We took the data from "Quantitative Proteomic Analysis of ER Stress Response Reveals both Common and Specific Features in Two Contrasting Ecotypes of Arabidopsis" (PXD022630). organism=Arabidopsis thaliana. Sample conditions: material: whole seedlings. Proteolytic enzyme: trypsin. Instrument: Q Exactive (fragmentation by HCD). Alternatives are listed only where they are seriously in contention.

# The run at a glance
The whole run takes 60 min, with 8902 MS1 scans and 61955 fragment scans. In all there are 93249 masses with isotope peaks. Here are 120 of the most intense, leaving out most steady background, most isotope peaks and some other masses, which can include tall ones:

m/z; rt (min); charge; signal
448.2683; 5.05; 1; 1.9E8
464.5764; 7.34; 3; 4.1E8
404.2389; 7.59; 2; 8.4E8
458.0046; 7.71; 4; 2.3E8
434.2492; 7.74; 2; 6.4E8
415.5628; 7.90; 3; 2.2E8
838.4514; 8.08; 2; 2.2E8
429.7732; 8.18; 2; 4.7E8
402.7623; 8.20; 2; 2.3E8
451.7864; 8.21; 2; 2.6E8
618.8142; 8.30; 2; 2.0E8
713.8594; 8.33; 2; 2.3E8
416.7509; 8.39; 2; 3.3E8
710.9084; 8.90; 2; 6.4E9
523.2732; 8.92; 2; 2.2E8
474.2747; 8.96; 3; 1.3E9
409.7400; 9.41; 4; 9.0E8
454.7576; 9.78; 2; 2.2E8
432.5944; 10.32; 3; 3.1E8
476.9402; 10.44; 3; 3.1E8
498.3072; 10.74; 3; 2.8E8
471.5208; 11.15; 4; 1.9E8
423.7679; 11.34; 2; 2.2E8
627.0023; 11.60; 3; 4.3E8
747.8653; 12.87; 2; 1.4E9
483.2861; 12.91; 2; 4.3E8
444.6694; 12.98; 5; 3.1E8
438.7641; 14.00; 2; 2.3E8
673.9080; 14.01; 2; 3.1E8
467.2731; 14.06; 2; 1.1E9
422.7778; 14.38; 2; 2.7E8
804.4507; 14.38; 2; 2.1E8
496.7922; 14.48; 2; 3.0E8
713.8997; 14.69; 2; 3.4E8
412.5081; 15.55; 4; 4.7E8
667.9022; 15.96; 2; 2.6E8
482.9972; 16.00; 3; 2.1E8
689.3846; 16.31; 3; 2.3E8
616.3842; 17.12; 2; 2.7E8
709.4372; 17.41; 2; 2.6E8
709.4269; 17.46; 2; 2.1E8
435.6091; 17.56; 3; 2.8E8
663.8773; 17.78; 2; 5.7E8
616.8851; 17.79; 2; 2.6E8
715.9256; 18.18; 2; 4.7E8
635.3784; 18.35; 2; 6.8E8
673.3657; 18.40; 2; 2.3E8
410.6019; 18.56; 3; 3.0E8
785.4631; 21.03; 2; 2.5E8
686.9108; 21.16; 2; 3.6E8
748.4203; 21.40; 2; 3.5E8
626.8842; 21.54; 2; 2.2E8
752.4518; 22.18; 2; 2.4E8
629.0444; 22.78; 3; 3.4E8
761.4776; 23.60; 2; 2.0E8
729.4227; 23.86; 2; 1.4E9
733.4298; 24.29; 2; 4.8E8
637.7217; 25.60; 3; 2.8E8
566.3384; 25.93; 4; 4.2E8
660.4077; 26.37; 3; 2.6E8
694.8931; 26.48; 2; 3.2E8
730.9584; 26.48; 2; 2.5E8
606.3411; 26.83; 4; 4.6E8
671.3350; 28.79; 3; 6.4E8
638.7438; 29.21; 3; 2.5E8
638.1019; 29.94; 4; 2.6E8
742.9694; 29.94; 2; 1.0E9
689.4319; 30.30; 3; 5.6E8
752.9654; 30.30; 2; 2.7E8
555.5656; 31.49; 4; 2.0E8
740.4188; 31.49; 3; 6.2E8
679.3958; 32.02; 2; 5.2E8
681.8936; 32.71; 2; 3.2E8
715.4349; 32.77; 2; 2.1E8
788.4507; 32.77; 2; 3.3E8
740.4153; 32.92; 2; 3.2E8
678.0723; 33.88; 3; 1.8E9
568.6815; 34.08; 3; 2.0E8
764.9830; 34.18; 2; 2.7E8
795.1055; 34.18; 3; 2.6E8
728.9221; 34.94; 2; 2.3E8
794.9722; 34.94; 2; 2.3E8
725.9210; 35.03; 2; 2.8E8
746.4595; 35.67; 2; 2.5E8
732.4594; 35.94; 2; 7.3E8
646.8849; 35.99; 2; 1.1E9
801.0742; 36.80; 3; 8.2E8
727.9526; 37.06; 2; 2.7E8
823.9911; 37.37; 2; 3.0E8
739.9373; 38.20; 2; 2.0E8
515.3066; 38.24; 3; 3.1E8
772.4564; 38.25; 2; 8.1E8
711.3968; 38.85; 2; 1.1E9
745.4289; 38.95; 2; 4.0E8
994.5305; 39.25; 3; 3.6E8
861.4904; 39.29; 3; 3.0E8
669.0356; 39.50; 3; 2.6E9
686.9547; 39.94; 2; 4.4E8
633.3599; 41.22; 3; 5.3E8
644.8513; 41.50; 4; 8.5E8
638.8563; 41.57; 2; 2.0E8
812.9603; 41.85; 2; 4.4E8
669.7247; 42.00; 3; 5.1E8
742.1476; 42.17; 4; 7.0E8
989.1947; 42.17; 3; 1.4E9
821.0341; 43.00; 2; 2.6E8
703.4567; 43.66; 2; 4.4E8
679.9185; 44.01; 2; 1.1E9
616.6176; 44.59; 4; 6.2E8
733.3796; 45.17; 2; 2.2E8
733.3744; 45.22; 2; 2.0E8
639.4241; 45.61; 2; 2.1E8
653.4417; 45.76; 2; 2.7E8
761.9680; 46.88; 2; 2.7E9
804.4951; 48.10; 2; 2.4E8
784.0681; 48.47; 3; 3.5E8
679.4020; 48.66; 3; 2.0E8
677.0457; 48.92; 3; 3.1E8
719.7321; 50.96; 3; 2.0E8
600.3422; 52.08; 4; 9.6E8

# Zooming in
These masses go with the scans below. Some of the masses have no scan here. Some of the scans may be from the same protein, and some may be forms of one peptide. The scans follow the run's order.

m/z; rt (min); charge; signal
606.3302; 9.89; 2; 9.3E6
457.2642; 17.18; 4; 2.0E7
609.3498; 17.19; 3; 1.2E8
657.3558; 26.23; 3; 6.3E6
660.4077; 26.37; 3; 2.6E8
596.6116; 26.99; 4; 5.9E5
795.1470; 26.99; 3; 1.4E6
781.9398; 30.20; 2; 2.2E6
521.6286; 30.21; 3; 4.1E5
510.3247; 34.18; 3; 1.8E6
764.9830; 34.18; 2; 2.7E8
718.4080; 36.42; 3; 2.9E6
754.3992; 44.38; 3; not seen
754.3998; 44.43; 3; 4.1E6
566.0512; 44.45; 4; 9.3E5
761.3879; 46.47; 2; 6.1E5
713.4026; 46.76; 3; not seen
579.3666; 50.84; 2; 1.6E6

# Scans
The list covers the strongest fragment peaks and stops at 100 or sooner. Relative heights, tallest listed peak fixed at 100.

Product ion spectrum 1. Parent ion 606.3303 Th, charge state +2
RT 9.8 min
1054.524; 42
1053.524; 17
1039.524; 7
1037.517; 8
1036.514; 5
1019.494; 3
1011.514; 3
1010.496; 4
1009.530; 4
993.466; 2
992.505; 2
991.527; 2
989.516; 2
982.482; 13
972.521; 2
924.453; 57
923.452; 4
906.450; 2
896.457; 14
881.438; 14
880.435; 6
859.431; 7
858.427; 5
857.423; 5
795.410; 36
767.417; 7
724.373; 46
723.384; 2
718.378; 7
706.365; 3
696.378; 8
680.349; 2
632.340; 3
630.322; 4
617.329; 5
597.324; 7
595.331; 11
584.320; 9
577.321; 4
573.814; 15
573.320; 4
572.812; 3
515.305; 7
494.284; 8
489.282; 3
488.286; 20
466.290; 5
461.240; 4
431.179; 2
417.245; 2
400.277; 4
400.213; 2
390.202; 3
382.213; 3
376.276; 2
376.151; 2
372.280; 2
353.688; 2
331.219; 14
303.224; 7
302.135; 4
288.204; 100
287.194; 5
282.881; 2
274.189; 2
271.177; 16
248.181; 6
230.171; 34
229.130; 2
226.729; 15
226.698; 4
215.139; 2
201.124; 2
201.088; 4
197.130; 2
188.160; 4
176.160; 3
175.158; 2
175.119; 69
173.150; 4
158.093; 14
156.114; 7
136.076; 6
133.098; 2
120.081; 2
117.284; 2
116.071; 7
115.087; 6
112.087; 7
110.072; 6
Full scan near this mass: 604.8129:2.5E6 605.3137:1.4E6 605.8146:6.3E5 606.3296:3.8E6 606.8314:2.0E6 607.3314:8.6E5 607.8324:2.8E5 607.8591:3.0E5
ID: [TMT6plex]-TYTEAEIR
Confidence: 0.99
Peaks accounted for: y2 at 288.204; y1 at 175.119; b6 at 924.453; b4 at 724.373; b5 at 795.410; intact tag at 230.171; y4 at 488.286; y2-NH3 at 271.177; y7 at 881.438; y1-NH3 at 158.093; b1 at 331.219; a6 at 896.457; b3 at 595.331; b2 at 494.284; a4 at 696.378; a1 at 303.224; R-NH3 immonium at 112.087; a5 at 767.417; precursor-H2O^2+ at 597.324; y6 at 718.378; Y immonium at 136.076; a2 at 466.290; y5 at 617.329; b3-H2O at 577.321; internal EA at 201.088; internal TEA at 302.135; y4 iso1 at 489.282; b4-H2O at 706.365; b6-H2O at 906.450; internal TEAE at 431.179; y3 at 417.245

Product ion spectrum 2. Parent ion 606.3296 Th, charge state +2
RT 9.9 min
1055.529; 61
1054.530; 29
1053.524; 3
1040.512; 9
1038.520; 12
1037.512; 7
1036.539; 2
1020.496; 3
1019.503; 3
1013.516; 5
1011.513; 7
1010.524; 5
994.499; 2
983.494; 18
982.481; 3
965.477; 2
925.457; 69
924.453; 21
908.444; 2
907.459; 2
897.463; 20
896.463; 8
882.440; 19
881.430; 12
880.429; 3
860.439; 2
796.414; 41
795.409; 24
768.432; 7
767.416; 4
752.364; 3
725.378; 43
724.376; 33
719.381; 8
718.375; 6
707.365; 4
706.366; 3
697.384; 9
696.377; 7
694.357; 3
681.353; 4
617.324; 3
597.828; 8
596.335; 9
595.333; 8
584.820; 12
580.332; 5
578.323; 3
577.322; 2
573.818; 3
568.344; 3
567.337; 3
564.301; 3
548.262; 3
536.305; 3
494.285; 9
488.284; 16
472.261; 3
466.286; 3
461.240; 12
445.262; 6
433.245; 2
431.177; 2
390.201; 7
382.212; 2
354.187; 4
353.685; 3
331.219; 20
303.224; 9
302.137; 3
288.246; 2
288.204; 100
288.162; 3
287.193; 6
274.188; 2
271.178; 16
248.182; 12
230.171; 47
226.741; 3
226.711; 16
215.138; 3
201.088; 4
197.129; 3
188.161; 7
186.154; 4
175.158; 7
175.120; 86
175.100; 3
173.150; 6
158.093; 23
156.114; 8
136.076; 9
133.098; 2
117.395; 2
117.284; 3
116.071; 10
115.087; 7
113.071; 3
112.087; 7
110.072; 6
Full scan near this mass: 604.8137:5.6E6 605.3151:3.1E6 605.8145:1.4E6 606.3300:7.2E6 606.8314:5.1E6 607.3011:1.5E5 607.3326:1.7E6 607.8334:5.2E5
The same precursor as scan 1 and at about the same time. The peaks in common include that scan's b5, b6, y1, y2, y4, y5, y6 and y7.
ID: [TMT6plex]-TYTEAEIR
Confidence: 0.90
Peaks accounted for: y2 at 288.204; y1 at 175.120; intact tag at 230.171; b4 at 724.376; b5 at 795.409; y1-NH3 at 158.093; b6 at 924.453; b1 at 331.219; y4 at 488.284; y2-NH3 at 271.178; y7 at 881.430; a1 at 303.224; Y immonium at 136.076; b2 at 494.285; a6 at 896.463; b3 at 595.333; R-NH3 immonium at 112.087; a4 at 696.377; y6 at 718.375; a5 at 767.416; a2 at 466.286; y5 at 617.324; b4-H2O at 706.366; a3 at 567.337; internal TEA at 302.137; b3-H2O at 577.322; internal TEAE at 431.177

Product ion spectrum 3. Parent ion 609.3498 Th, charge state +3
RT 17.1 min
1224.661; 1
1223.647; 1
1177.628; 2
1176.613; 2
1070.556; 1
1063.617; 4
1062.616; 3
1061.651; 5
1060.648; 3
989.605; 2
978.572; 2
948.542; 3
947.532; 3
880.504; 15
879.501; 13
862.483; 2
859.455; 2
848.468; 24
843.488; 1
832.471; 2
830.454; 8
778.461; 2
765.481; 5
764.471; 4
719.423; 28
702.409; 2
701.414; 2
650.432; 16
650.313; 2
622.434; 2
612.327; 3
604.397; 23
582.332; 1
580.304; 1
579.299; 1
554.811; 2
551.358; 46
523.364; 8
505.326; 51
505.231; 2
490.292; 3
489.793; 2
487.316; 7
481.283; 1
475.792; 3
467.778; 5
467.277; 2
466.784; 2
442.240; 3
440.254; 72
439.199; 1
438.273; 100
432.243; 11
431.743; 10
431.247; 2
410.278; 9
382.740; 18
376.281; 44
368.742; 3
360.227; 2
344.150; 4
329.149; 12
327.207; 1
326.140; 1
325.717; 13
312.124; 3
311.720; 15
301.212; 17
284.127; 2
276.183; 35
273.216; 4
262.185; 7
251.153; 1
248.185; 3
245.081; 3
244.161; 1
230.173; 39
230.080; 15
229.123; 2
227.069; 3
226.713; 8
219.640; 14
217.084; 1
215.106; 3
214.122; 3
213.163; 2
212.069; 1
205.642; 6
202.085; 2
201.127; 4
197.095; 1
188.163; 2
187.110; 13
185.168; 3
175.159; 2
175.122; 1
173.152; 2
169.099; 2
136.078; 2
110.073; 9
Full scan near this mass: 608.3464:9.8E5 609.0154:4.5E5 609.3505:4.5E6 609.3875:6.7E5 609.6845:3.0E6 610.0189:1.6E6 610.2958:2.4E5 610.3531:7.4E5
ID: [TMT6plex]-AHLVNDVEDVEK[TMT6plex]
Confidence: 0.99
Peaks accounted for: b2 at 438.273; b6^2+ at 440.254; y2 at 505.326; b3 at 551.358; y1 at 376.281; intact tag at 230.173; b3^2+ at 276.183; y4 at 719.423; y5 at 848.468; y3 at 604.397; b5^2+ at 382.740; b1 at 301.212; b4 at 650.432; internal ND at 230.080; b2^2+ at 219.640; internal DV-CO at 187.110; b4^2+ at 325.717; b6 at 879.501; internal VND at 329.149; b6-NH3^2+ at 431.743; a2 at 410.278; H immonium at 110.073; a3 at 523.364; y5-H2O at 830.454; y2-H2O at 487.316; a1 at 273.216; b5 at 764.471; internal DVE at 344.150; internal VE-CO at 201.127; internal ED at 245.081; internal DV at 215.106; internal VN at 214.122; internal ED-H2O at 227.069; internal LV-CO at 185.168; internal LVND at 442.240; y6 at 947.532; internal ND-CO at 202.085; internal LV at 213.163; internal VE at 229.123; y8 iso1 at 1177.628; b6-H2O^2+ at 431.247; b7 at 978.572; b7^2+ at 489.793; y4-H2O at 701.414; b6-NH3 at 862.483; a4 at 622.434; y8 at 1176.613; internal HL at 251.153; y2-H2O^2+ at 244.161; internal DVE-H2O at 326.140; internal ED-CO at 217.084; internal LVN at 327.207

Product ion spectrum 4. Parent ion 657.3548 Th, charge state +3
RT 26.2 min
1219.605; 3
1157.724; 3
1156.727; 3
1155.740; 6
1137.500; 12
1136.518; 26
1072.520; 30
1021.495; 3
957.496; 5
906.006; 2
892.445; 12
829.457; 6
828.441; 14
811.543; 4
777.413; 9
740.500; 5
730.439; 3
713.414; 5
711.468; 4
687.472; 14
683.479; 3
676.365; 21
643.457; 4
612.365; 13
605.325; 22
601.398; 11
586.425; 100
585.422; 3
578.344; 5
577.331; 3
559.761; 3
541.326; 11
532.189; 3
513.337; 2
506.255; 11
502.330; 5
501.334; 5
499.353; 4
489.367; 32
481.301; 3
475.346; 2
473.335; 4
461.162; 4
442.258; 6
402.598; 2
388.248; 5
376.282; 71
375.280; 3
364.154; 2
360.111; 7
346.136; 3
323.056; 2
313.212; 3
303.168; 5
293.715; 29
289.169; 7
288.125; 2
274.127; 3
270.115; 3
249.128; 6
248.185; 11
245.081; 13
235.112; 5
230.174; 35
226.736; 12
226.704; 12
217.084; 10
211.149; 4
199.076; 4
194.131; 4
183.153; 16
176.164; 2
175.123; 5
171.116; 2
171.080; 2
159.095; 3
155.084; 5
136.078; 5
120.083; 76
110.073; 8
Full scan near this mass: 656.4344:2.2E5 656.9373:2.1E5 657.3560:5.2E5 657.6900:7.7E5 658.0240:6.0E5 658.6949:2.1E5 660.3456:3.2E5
ID: [TMT6plex]-M[Oxidation]EVATDEDFTPIK[TMT6plex]
Confidence: 0.99
Peaks accounted for: y3 at 586.425; F immonium at 120.083; y1 at 376.282; intact tag at 230.174; y2 at 489.367; b8-CH4SO at 1072.520; y3^2+ at 293.715; b8 at 1136.518; b3 at 605.325; b4 at 676.365; internal PI-CO at 183.153; b6-CH4SO at 828.441; y4 at 687.472; b4-CH4SO at 612.365; internal DE at 245.081; b6 at 892.445; b3-CH4SO at 541.326; b2 at 506.255; internal TD at 217.084; b5 at 777.413; internal DED at 360.111; b2-CH4SO at 442.258; internal FT at 249.128; b6-CH4SO iso1 at 829.457; b5-CH4SO at 713.414; b7-CH4SO at 957.496; internal TDED at 461.162; internal PI at 211.149; internal TD-H2O at 199.076; b7 at 1021.495; a3 at 577.331; internal TDE at 346.136; internal ATD-H2O at 270.115; internal DFT at 364.154; internal ATD at 288.125; internal VA at 171.116

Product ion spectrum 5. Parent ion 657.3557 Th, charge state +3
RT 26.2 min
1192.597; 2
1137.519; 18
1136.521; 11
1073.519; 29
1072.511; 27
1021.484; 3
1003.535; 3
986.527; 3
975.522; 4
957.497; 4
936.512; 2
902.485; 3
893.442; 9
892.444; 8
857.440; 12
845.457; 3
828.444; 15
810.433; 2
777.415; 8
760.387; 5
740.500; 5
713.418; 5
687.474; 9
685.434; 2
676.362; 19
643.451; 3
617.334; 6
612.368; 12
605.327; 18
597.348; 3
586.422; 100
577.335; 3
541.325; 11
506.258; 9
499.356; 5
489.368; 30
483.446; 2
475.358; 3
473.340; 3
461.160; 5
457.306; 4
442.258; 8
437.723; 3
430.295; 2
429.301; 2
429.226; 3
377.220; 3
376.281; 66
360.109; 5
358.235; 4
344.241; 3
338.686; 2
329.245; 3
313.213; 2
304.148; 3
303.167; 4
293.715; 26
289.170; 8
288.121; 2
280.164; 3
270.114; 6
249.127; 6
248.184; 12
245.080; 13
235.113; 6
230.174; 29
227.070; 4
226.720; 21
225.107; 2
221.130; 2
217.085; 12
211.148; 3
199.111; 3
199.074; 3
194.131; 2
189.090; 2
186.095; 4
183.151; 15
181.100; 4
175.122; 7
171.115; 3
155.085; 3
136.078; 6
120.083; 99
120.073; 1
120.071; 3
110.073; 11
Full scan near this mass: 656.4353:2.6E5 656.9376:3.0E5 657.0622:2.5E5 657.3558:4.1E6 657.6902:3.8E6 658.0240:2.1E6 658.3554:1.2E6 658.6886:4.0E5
Same precursor as scan 4 and at about the same time. Recurring here: scan 4's b6, b7, b8, y1, y2, y3, y3^2+ and y4.
ID: [TMT6plex]-M[Oxidation]EVATDEDFTPIK[TMT6plex]
Confidence: 0.99
Peaks accounted for: y3 at 586.422; F immonium at 120.083; y1 at 376.281; y2 at 489.368; b8-CH4SO iso1 at 1073.519; intact tag at 230.174; b8-CH4SO at 1072.511; y3^2+ at 293.715; b4 at 676.362; b3 at 605.327; b6-CH4SO at 828.444; internal PI-CO at 183.151; internal DE at 245.080; internal TD at 217.085; b4-CH4SO at 612.368; b8 at 1136.521; b3-CH4SO at 541.325; y4 at 687.474; b2 at 506.258; b2-CH4SO at 442.258; b5 at 777.415; b6 at 892.444; internal FT at 249.127; internal ATD-H2O at 270.114; internal DED at 360.109; b5-CH4SO at 713.418; internal TDED at 461.160; internal DE-H2O at 227.070; b7-CH4SO at 957.497; internal TP-H2O at 181.100; internal PI at 211.148; b7 at 1021.484; internal VA at 171.115; a3 at 577.335; internal TD-H2O at 199.074; internal TP at 199.111; y4^2+ at 344.241; internal FT-CO at 221.130; internal ATD at 288.121; internal TD-CO at 189.090

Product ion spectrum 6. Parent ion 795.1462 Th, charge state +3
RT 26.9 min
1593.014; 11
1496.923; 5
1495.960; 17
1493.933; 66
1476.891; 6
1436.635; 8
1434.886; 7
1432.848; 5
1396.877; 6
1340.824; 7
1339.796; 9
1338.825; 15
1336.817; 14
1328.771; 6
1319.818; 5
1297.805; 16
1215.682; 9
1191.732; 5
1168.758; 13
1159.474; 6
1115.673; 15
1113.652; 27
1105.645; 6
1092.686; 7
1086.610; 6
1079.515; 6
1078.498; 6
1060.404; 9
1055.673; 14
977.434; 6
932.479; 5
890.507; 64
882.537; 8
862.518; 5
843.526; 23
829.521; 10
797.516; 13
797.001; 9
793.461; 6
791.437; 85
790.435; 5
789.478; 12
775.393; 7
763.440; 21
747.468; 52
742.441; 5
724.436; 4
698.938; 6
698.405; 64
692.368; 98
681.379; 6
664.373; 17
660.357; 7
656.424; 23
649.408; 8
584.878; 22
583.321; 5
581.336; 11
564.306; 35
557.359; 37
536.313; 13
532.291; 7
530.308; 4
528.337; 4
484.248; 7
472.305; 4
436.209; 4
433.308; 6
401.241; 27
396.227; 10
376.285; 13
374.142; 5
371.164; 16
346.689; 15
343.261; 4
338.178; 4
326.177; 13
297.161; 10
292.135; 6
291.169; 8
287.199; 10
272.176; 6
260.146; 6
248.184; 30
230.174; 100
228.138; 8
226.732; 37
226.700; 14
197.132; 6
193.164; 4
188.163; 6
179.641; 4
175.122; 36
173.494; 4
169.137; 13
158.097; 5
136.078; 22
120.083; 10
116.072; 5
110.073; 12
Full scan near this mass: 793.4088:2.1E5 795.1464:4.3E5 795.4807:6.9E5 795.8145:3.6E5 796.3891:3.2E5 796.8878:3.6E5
ID: [TMT6plex]-GNYQVVPVELK[TMT6plex]PAQVQR
Confidence: 0.99
Peaks accounted for: intact tag at 230.174; b4 at 692.368; b5 at 791.437; y11 at 1493.933; b6 at 890.507; y6 at 698.405; y11^2+ at 747.468; y1 at 175.122; b3 at 564.306; b2 at 401.241; b11^2+ at 843.526; Y immonium at 136.078; y8^2+ at 584.878; a5 at 763.440; a4 at 664.373; y9 at 1297.805; y7 at 1055.673; y8 at 1168.758; a3 at 536.313; internal PVE at 326.177; internal VP-CO at 169.137; precursor-NH3^3+ at 789.478; y12 at 1593.014; internal PAQ at 297.161; internal PAQV at 396.227; b1 at 287.199; b9 at 1215.682; y12^2+ at 797.001; internal QV at 228.138; y9^2+ at 649.408; internal VP at 197.132; b10 at 1328.771; y6-NH3 at 681.379; y11-NH3 at 1476.891; y10 at 1396.877; b8 at 1086.610; internal YQ at 292.135; y10^2+ at 698.938; y1-NH3 at 158.097; a6 at 862.518; y7^2+ at 528.337; y4 at 530.308

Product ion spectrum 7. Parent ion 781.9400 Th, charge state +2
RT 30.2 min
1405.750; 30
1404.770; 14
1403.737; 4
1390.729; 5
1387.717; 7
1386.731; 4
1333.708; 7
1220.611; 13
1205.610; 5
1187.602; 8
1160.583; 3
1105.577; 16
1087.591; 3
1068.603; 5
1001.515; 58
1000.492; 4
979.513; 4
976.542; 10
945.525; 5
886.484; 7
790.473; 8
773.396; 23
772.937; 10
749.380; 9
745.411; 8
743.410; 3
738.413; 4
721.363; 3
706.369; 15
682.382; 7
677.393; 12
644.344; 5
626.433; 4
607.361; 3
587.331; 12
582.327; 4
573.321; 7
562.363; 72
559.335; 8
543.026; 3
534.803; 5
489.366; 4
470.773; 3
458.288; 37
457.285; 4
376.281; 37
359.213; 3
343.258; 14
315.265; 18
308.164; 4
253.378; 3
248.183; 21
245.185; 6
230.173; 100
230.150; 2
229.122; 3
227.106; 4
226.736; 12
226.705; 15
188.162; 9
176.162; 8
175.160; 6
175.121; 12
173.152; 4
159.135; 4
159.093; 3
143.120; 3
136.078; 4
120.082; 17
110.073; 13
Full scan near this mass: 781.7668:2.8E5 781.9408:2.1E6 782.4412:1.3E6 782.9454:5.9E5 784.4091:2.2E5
ID: [TMT6plex]-IDEGELDWK[TMT6plex]
Confidence: 0.99
Peaks accounted for: intact tag at 230.173; y2 at 562.363; b7 at 1001.515; y1 at 376.281; b2 at 458.288; b5 at 773.396; a1 at 315.265; y7 at 1105.577; b1 at 343.258; y8 at 1220.611; b3 at 587.331; y3 at 677.393; precursor-H2O^2+ at 772.937; y6 at 976.542; a5 at 745.411; a3 at 559.335; y4 at 790.473; b8 at 1187.602; b6 at 886.484; b4 at 644.344; y7-H2O at 1087.591; W immonium at 159.093; internal LD at 229.122

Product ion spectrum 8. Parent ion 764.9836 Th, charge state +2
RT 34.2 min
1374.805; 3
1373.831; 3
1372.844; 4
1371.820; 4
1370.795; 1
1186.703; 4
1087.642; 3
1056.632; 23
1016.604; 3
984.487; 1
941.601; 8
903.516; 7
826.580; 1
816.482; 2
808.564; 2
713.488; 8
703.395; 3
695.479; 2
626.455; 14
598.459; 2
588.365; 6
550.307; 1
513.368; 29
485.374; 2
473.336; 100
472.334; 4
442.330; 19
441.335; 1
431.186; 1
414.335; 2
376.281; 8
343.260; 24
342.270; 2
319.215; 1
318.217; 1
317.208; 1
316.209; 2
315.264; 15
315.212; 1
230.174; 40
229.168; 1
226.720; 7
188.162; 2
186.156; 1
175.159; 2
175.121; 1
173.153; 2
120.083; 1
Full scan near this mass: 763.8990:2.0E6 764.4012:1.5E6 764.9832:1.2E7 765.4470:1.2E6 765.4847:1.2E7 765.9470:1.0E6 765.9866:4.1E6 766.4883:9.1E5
ID: [TMT6plex]-IVAISLDDPK[TMT6plex]
Confidence: 0.99
Peaks accounted for: y2 at 473.336; intact tag at 230.174; b3 at 513.368; b1 at 343.260; b8 at 1056.632; b2 at 442.330; a1 at 315.264; b4 at 626.455; b7 at 941.601; b5 at 713.488; y1 at 376.281; y6 at 903.516; y3 at 588.365; y9 at 1186.703; y8 at 1087.642; y4 at 703.395; y7 at 1016.604; a2 at 414.335; a3 at 485.374; a4 at 598.459; b5-H2O at 695.479; b6-H2O at 808.564; y5 at 816.482; internal SLDD at 431.186; b6 at 826.580

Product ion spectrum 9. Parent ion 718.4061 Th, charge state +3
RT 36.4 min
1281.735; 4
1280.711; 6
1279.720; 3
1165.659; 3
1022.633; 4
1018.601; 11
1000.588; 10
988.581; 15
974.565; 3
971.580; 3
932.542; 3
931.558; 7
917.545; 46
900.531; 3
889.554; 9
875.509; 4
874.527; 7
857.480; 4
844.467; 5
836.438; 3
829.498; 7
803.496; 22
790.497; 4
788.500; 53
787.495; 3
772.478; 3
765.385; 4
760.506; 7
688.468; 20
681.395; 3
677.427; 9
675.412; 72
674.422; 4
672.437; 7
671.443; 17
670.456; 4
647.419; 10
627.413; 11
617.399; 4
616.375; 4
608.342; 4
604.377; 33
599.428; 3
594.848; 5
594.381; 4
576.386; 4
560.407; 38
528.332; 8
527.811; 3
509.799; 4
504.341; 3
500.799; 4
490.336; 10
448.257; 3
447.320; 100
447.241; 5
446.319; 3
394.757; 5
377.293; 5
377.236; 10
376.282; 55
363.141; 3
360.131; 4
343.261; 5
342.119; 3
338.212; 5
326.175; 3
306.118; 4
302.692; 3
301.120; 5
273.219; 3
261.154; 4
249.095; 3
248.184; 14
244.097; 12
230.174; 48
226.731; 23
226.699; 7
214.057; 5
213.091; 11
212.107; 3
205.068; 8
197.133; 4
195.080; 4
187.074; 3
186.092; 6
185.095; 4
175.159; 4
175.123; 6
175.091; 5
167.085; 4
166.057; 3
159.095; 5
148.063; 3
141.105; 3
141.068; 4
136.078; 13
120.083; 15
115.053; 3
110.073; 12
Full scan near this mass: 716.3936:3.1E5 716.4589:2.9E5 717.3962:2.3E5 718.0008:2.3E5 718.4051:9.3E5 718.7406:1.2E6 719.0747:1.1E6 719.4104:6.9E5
ID: [TMT6plex]-FLNALETM[Oxidation]GGADQLAK[TMT6plex]
Confidence: 0.99
Peaks accounted for: y2 at 447.320; b4 at 675.412; y1 at 376.282; b5 at 788.500; intact tag at 230.174; b6 at 917.545; y3 at 560.407; b3 at 604.377; y5 at 803.496; y4 at 688.468; y4-NH3 at 671.443; y8 at 988.581; F immonium at 120.083; internal DQ at 244.097; b7 at 1018.601; a4 at 647.419; b7-H2O at 1000.588; b2 at 490.336; a6 at 889.554; internal M[Oxidation]G at 205.068; y7 at 931.558; y6 at 874.527; a5 at 760.506; y4-NH3 iso1 at 672.437; internal NA at 186.092; internal GGAD at 301.120; internal TM[Oxidation]G at 306.118; a3 at 576.386; y4-H2O at 670.456; internal TM[Oxidation] at 249.095; internal TM[Oxidation]GG at 363.141; internal AD at 187.074; internal GG at 115.053

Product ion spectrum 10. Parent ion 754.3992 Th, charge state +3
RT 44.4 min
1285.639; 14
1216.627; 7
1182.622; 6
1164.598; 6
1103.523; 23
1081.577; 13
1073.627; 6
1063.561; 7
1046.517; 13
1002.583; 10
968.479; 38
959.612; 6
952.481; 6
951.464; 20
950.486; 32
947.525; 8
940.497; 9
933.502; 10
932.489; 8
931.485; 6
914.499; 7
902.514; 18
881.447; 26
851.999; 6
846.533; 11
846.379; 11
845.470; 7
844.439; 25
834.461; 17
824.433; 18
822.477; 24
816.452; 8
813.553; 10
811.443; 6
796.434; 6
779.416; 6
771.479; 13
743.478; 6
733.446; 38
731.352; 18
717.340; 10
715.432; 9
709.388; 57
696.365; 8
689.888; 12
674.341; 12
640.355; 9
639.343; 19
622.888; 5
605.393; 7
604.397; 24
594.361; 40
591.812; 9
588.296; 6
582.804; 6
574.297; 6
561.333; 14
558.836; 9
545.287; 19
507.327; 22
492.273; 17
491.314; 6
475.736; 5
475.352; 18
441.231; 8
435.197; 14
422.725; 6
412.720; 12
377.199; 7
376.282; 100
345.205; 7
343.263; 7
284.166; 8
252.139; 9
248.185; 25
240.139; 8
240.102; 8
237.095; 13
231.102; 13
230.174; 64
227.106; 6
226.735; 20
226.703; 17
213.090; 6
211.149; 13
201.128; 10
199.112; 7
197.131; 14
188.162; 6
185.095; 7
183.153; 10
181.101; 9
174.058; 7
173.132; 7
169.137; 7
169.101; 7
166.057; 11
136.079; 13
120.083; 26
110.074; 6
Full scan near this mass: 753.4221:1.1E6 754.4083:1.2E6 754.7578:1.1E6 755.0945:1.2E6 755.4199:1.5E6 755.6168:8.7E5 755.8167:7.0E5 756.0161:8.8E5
ID: [TMT6plex]-DFFNAGSLTEQLDSMK[TMT6plex]
Confidence: 0.99
Peaks accounted for: y1 at 376.282; intact tag at 230.174; y4 at 709.388; y3 at 594.361; b7 at 968.479; b7-H2O at 950.486; b6 at 881.447; F immonium at 120.083; y5 at 822.477; y2 at 507.327; b7-NH3 at 951.464; b3 at 639.343; b5 at 824.433; b2 at 492.273; b8 at 1081.577; y6-NH3 at 933.502; a7 at 940.497; b3 iso1 at 640.355; b8-H2O at 1063.561; b1 at 345.205; b9-H2O at 1164.598; b9 at 1182.622; a5 at 796.434; b7-NH3 iso1 at 952.481

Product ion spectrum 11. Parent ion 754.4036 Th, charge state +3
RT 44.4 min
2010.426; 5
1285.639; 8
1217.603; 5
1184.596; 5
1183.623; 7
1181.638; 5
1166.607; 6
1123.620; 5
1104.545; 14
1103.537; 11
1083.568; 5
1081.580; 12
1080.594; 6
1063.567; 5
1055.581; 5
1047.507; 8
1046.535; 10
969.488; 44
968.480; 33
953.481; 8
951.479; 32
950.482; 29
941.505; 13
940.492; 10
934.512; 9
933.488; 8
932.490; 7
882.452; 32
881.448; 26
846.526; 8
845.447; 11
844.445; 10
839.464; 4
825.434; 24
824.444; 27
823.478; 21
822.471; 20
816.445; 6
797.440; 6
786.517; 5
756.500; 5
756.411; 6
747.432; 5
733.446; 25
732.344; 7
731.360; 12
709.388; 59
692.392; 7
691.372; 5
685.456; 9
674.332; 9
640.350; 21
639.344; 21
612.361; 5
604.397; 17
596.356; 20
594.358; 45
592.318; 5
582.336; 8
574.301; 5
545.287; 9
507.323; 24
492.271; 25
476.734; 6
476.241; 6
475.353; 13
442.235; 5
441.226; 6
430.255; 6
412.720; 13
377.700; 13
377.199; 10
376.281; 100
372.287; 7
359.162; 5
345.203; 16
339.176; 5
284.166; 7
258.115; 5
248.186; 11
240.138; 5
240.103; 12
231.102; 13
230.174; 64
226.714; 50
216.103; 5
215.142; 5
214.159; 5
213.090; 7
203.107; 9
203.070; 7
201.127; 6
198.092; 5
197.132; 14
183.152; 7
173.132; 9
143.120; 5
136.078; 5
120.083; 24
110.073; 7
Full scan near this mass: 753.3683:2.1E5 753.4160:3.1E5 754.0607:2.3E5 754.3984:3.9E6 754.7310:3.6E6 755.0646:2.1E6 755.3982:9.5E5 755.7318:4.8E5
Same precursor as scan 10 and at about the same time. The peaks in common include scan 10's b6, b7, b8, y1, y2, y3, y4 and y5.
ID: [TMT6plex]-DFFNAGSLTEQLDSMK[TMT6plex]
Confidence: 0.99
Peaks accounted for: y1 at 376.281; intact tag at 230.174; y4 at 709.388; y3 at 594.358; b7 at 968.480; b7-H2O iso1 at 951.479; b7-H2O at 950.482; b6 at 881.448; b2 at 492.271; F immonium at 120.083; y2 at 507.323; y5 iso1 at 823.478; b3 at 639.344; y5 at 822.471; b1 at 345.203; b8 at 1081.580; a7 at 940.492; internal AGS-H2O at 198.092; internal AGS at 216.103; b8-H2O at 1063.567; internal TEQ at 359.162; y4-H2O at 691.372

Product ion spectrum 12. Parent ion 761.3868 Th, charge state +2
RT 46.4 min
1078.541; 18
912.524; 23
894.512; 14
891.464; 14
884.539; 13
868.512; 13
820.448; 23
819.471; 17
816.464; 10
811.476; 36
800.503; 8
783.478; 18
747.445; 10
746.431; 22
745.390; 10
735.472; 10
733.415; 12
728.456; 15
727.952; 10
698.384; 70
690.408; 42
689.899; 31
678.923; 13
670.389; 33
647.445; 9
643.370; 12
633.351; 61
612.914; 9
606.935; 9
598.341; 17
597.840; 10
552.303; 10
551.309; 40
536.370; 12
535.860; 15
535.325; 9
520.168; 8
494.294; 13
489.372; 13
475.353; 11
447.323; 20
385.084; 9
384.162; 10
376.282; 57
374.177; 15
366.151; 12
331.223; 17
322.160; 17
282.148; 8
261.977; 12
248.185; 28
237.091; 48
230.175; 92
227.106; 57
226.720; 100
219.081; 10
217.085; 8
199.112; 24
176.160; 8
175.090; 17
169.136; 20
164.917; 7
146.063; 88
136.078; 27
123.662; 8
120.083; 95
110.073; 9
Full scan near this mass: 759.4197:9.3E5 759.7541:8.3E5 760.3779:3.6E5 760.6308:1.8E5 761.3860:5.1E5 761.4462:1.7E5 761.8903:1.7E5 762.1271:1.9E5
ID: unknown

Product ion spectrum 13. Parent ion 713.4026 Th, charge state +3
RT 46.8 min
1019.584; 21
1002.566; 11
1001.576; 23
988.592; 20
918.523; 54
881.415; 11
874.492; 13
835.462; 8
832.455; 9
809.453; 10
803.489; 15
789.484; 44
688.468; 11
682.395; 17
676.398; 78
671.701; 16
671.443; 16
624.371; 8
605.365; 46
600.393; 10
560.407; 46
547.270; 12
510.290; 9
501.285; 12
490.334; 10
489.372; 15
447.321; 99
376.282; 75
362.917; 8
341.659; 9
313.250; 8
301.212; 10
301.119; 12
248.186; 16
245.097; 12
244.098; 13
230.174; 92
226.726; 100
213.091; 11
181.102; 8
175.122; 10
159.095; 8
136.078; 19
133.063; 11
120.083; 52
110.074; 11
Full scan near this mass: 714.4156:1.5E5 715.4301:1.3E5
Against scan 9, this peptide measures about 15.01 Da lighter. Recurring here: scan 9's b2, y1, y2, y3, y4, y5 and y8.
ID: [TMT6plex]-FLN[Deamidated]ALETMGGADQLAK[TMT6plex]
Confidence: 0.99
Peaks accounted for: y2 at 447.321; intact tag at 230.174; b4 at 676.398; y1 at 376.282; b6 at 918.523; F immonium at 120.083; b3 at 605.365; y3 at 560.407; b5 at 789.484; b7-H2O at 1001.576; b7 at 1019.584; y8 at 988.592; y4-NH3 at 671.443; y5 at 803.489; internal DQ at 244.098; internal GGAD at 301.119; b7-NH3 at 1002.566; y4 at 688.468; b2 at 490.334

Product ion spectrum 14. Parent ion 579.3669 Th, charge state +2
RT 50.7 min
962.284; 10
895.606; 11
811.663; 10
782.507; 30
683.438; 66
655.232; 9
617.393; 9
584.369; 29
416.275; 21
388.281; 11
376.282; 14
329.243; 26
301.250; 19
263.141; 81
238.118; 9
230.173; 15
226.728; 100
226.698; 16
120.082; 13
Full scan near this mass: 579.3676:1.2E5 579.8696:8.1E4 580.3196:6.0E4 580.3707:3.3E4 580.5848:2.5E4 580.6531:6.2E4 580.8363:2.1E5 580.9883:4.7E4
ID: [TMT6plex]-VPTGVVIPF
Confidence: 0.99
Peaks accounted for: y2 at 263.141; b5 at 683.438; b6 at 782.507; b4 at 584.369; b1 at 329.243; a1 at 301.250; intact tag at 230.173; F immonium at 120.082

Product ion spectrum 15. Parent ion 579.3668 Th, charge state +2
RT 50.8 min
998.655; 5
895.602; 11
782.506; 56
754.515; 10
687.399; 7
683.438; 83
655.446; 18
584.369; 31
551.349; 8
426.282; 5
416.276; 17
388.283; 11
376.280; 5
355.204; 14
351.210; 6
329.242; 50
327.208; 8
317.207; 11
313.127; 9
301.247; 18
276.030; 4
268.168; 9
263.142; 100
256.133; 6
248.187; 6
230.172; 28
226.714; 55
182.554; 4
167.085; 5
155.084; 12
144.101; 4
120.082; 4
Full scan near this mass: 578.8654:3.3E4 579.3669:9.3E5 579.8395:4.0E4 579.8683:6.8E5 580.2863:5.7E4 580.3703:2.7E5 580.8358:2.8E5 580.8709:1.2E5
The same precursor as scan 14 and at about the same time. The peaks in common include that scan's b1, b4, b5, b6 and y2.
ID: [TMT6plex]-VPTGVVIPF
Confidence: 0.99
Peaks accounted for: y2 at 263.142; b5 at 683.438; b6 at 782.506; b1 at 329.242; b4 at 584.369; intact tag at 230.172; a5 at 655.446; a1 at 301.247; internal PTGV at 355.204; b7 at 895.602; a6 at 754.515; internal PTG at 256.133; F immonium at 120.082

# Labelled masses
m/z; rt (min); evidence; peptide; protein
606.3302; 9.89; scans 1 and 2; [TMT6plex]-TYTEAEIR; GWD3
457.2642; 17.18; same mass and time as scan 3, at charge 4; [TMT6plex]-AHLVNDVEDVEK[TMT6plex]; PPA6
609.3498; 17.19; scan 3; [TMT6plex]-AHLVNDVEDVEK[TMT6plex]; PPA6
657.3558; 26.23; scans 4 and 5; [TMT6plex]-M[Oxidation]EVATDEDFTPIK[TMT6plex]; PPA6
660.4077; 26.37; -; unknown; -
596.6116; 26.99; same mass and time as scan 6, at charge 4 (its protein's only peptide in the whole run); [TMT6plex]-GNYQVVPVELK[TMT6plex]PAQVQR; Dentin sialophosphoprotein-like protein (Q9M1S4) (rests on one peptide)
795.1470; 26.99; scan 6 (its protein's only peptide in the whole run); [TMT6plex]-GNYQVVPVELK[TMT6plex]PAQVQR; Dentin sialophosphoprotein-like protein (Q9M1S4) (rests on one peptide)
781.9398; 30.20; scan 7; [TMT6plex]-IDEGELDWK[TMT6plex]; PPA6
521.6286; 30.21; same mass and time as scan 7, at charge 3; [TMT6plex]-IDEGELDWK[TMT6plex]; PPA6
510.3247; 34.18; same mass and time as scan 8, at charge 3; [TMT6plex]-IVAISLDDPK[TMT6plex]; PPA6
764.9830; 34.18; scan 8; [TMT6plex]-IVAISLDDPK[TMT6plex]; PPA6
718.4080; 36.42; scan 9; [TMT6plex]-FLNALETM[Oxidation]GGADQLAK[TMT6plex]; GWD3
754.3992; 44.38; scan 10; [TMT6plex]-DFFNAGSLTEQLDSMK[TMT6plex]; GWD3
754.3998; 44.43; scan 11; [TMT6plex]-DFFNAGSLTEQLDSMK[TMT6plex]; GWD3
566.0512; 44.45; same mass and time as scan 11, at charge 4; [TMT6plex]-DFFNAGSLTEQLDSMK[TMT6plex]; GWD3
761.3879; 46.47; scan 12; unknown; -
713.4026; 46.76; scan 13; [TMT6plex]-FLN[Deamidated]ALETMGGADQLAK[TMT6plex]; GWD3
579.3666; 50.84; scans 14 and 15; [TMT6plex]-VPTGVVIPF; GWD3

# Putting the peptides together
- Scans 1, 2, 9, 10, 11, 13, 14 and 15: 4 peptides of Phosphoglucan, water dikinase, chloroplastic (GWD3, Q6ZY51). These scans cover residues 434-449, 537-552, 660-667 and 908-916 of its 1196 residues.
- Scans 3, 4, 5, 7 and 8: 4 peptides of Soluble inorganic pyrophosphatase 6, chloroplastic (PPA6, Q9LXC9). These scans cover residues 119-131 and 204-234 of its 300 residues.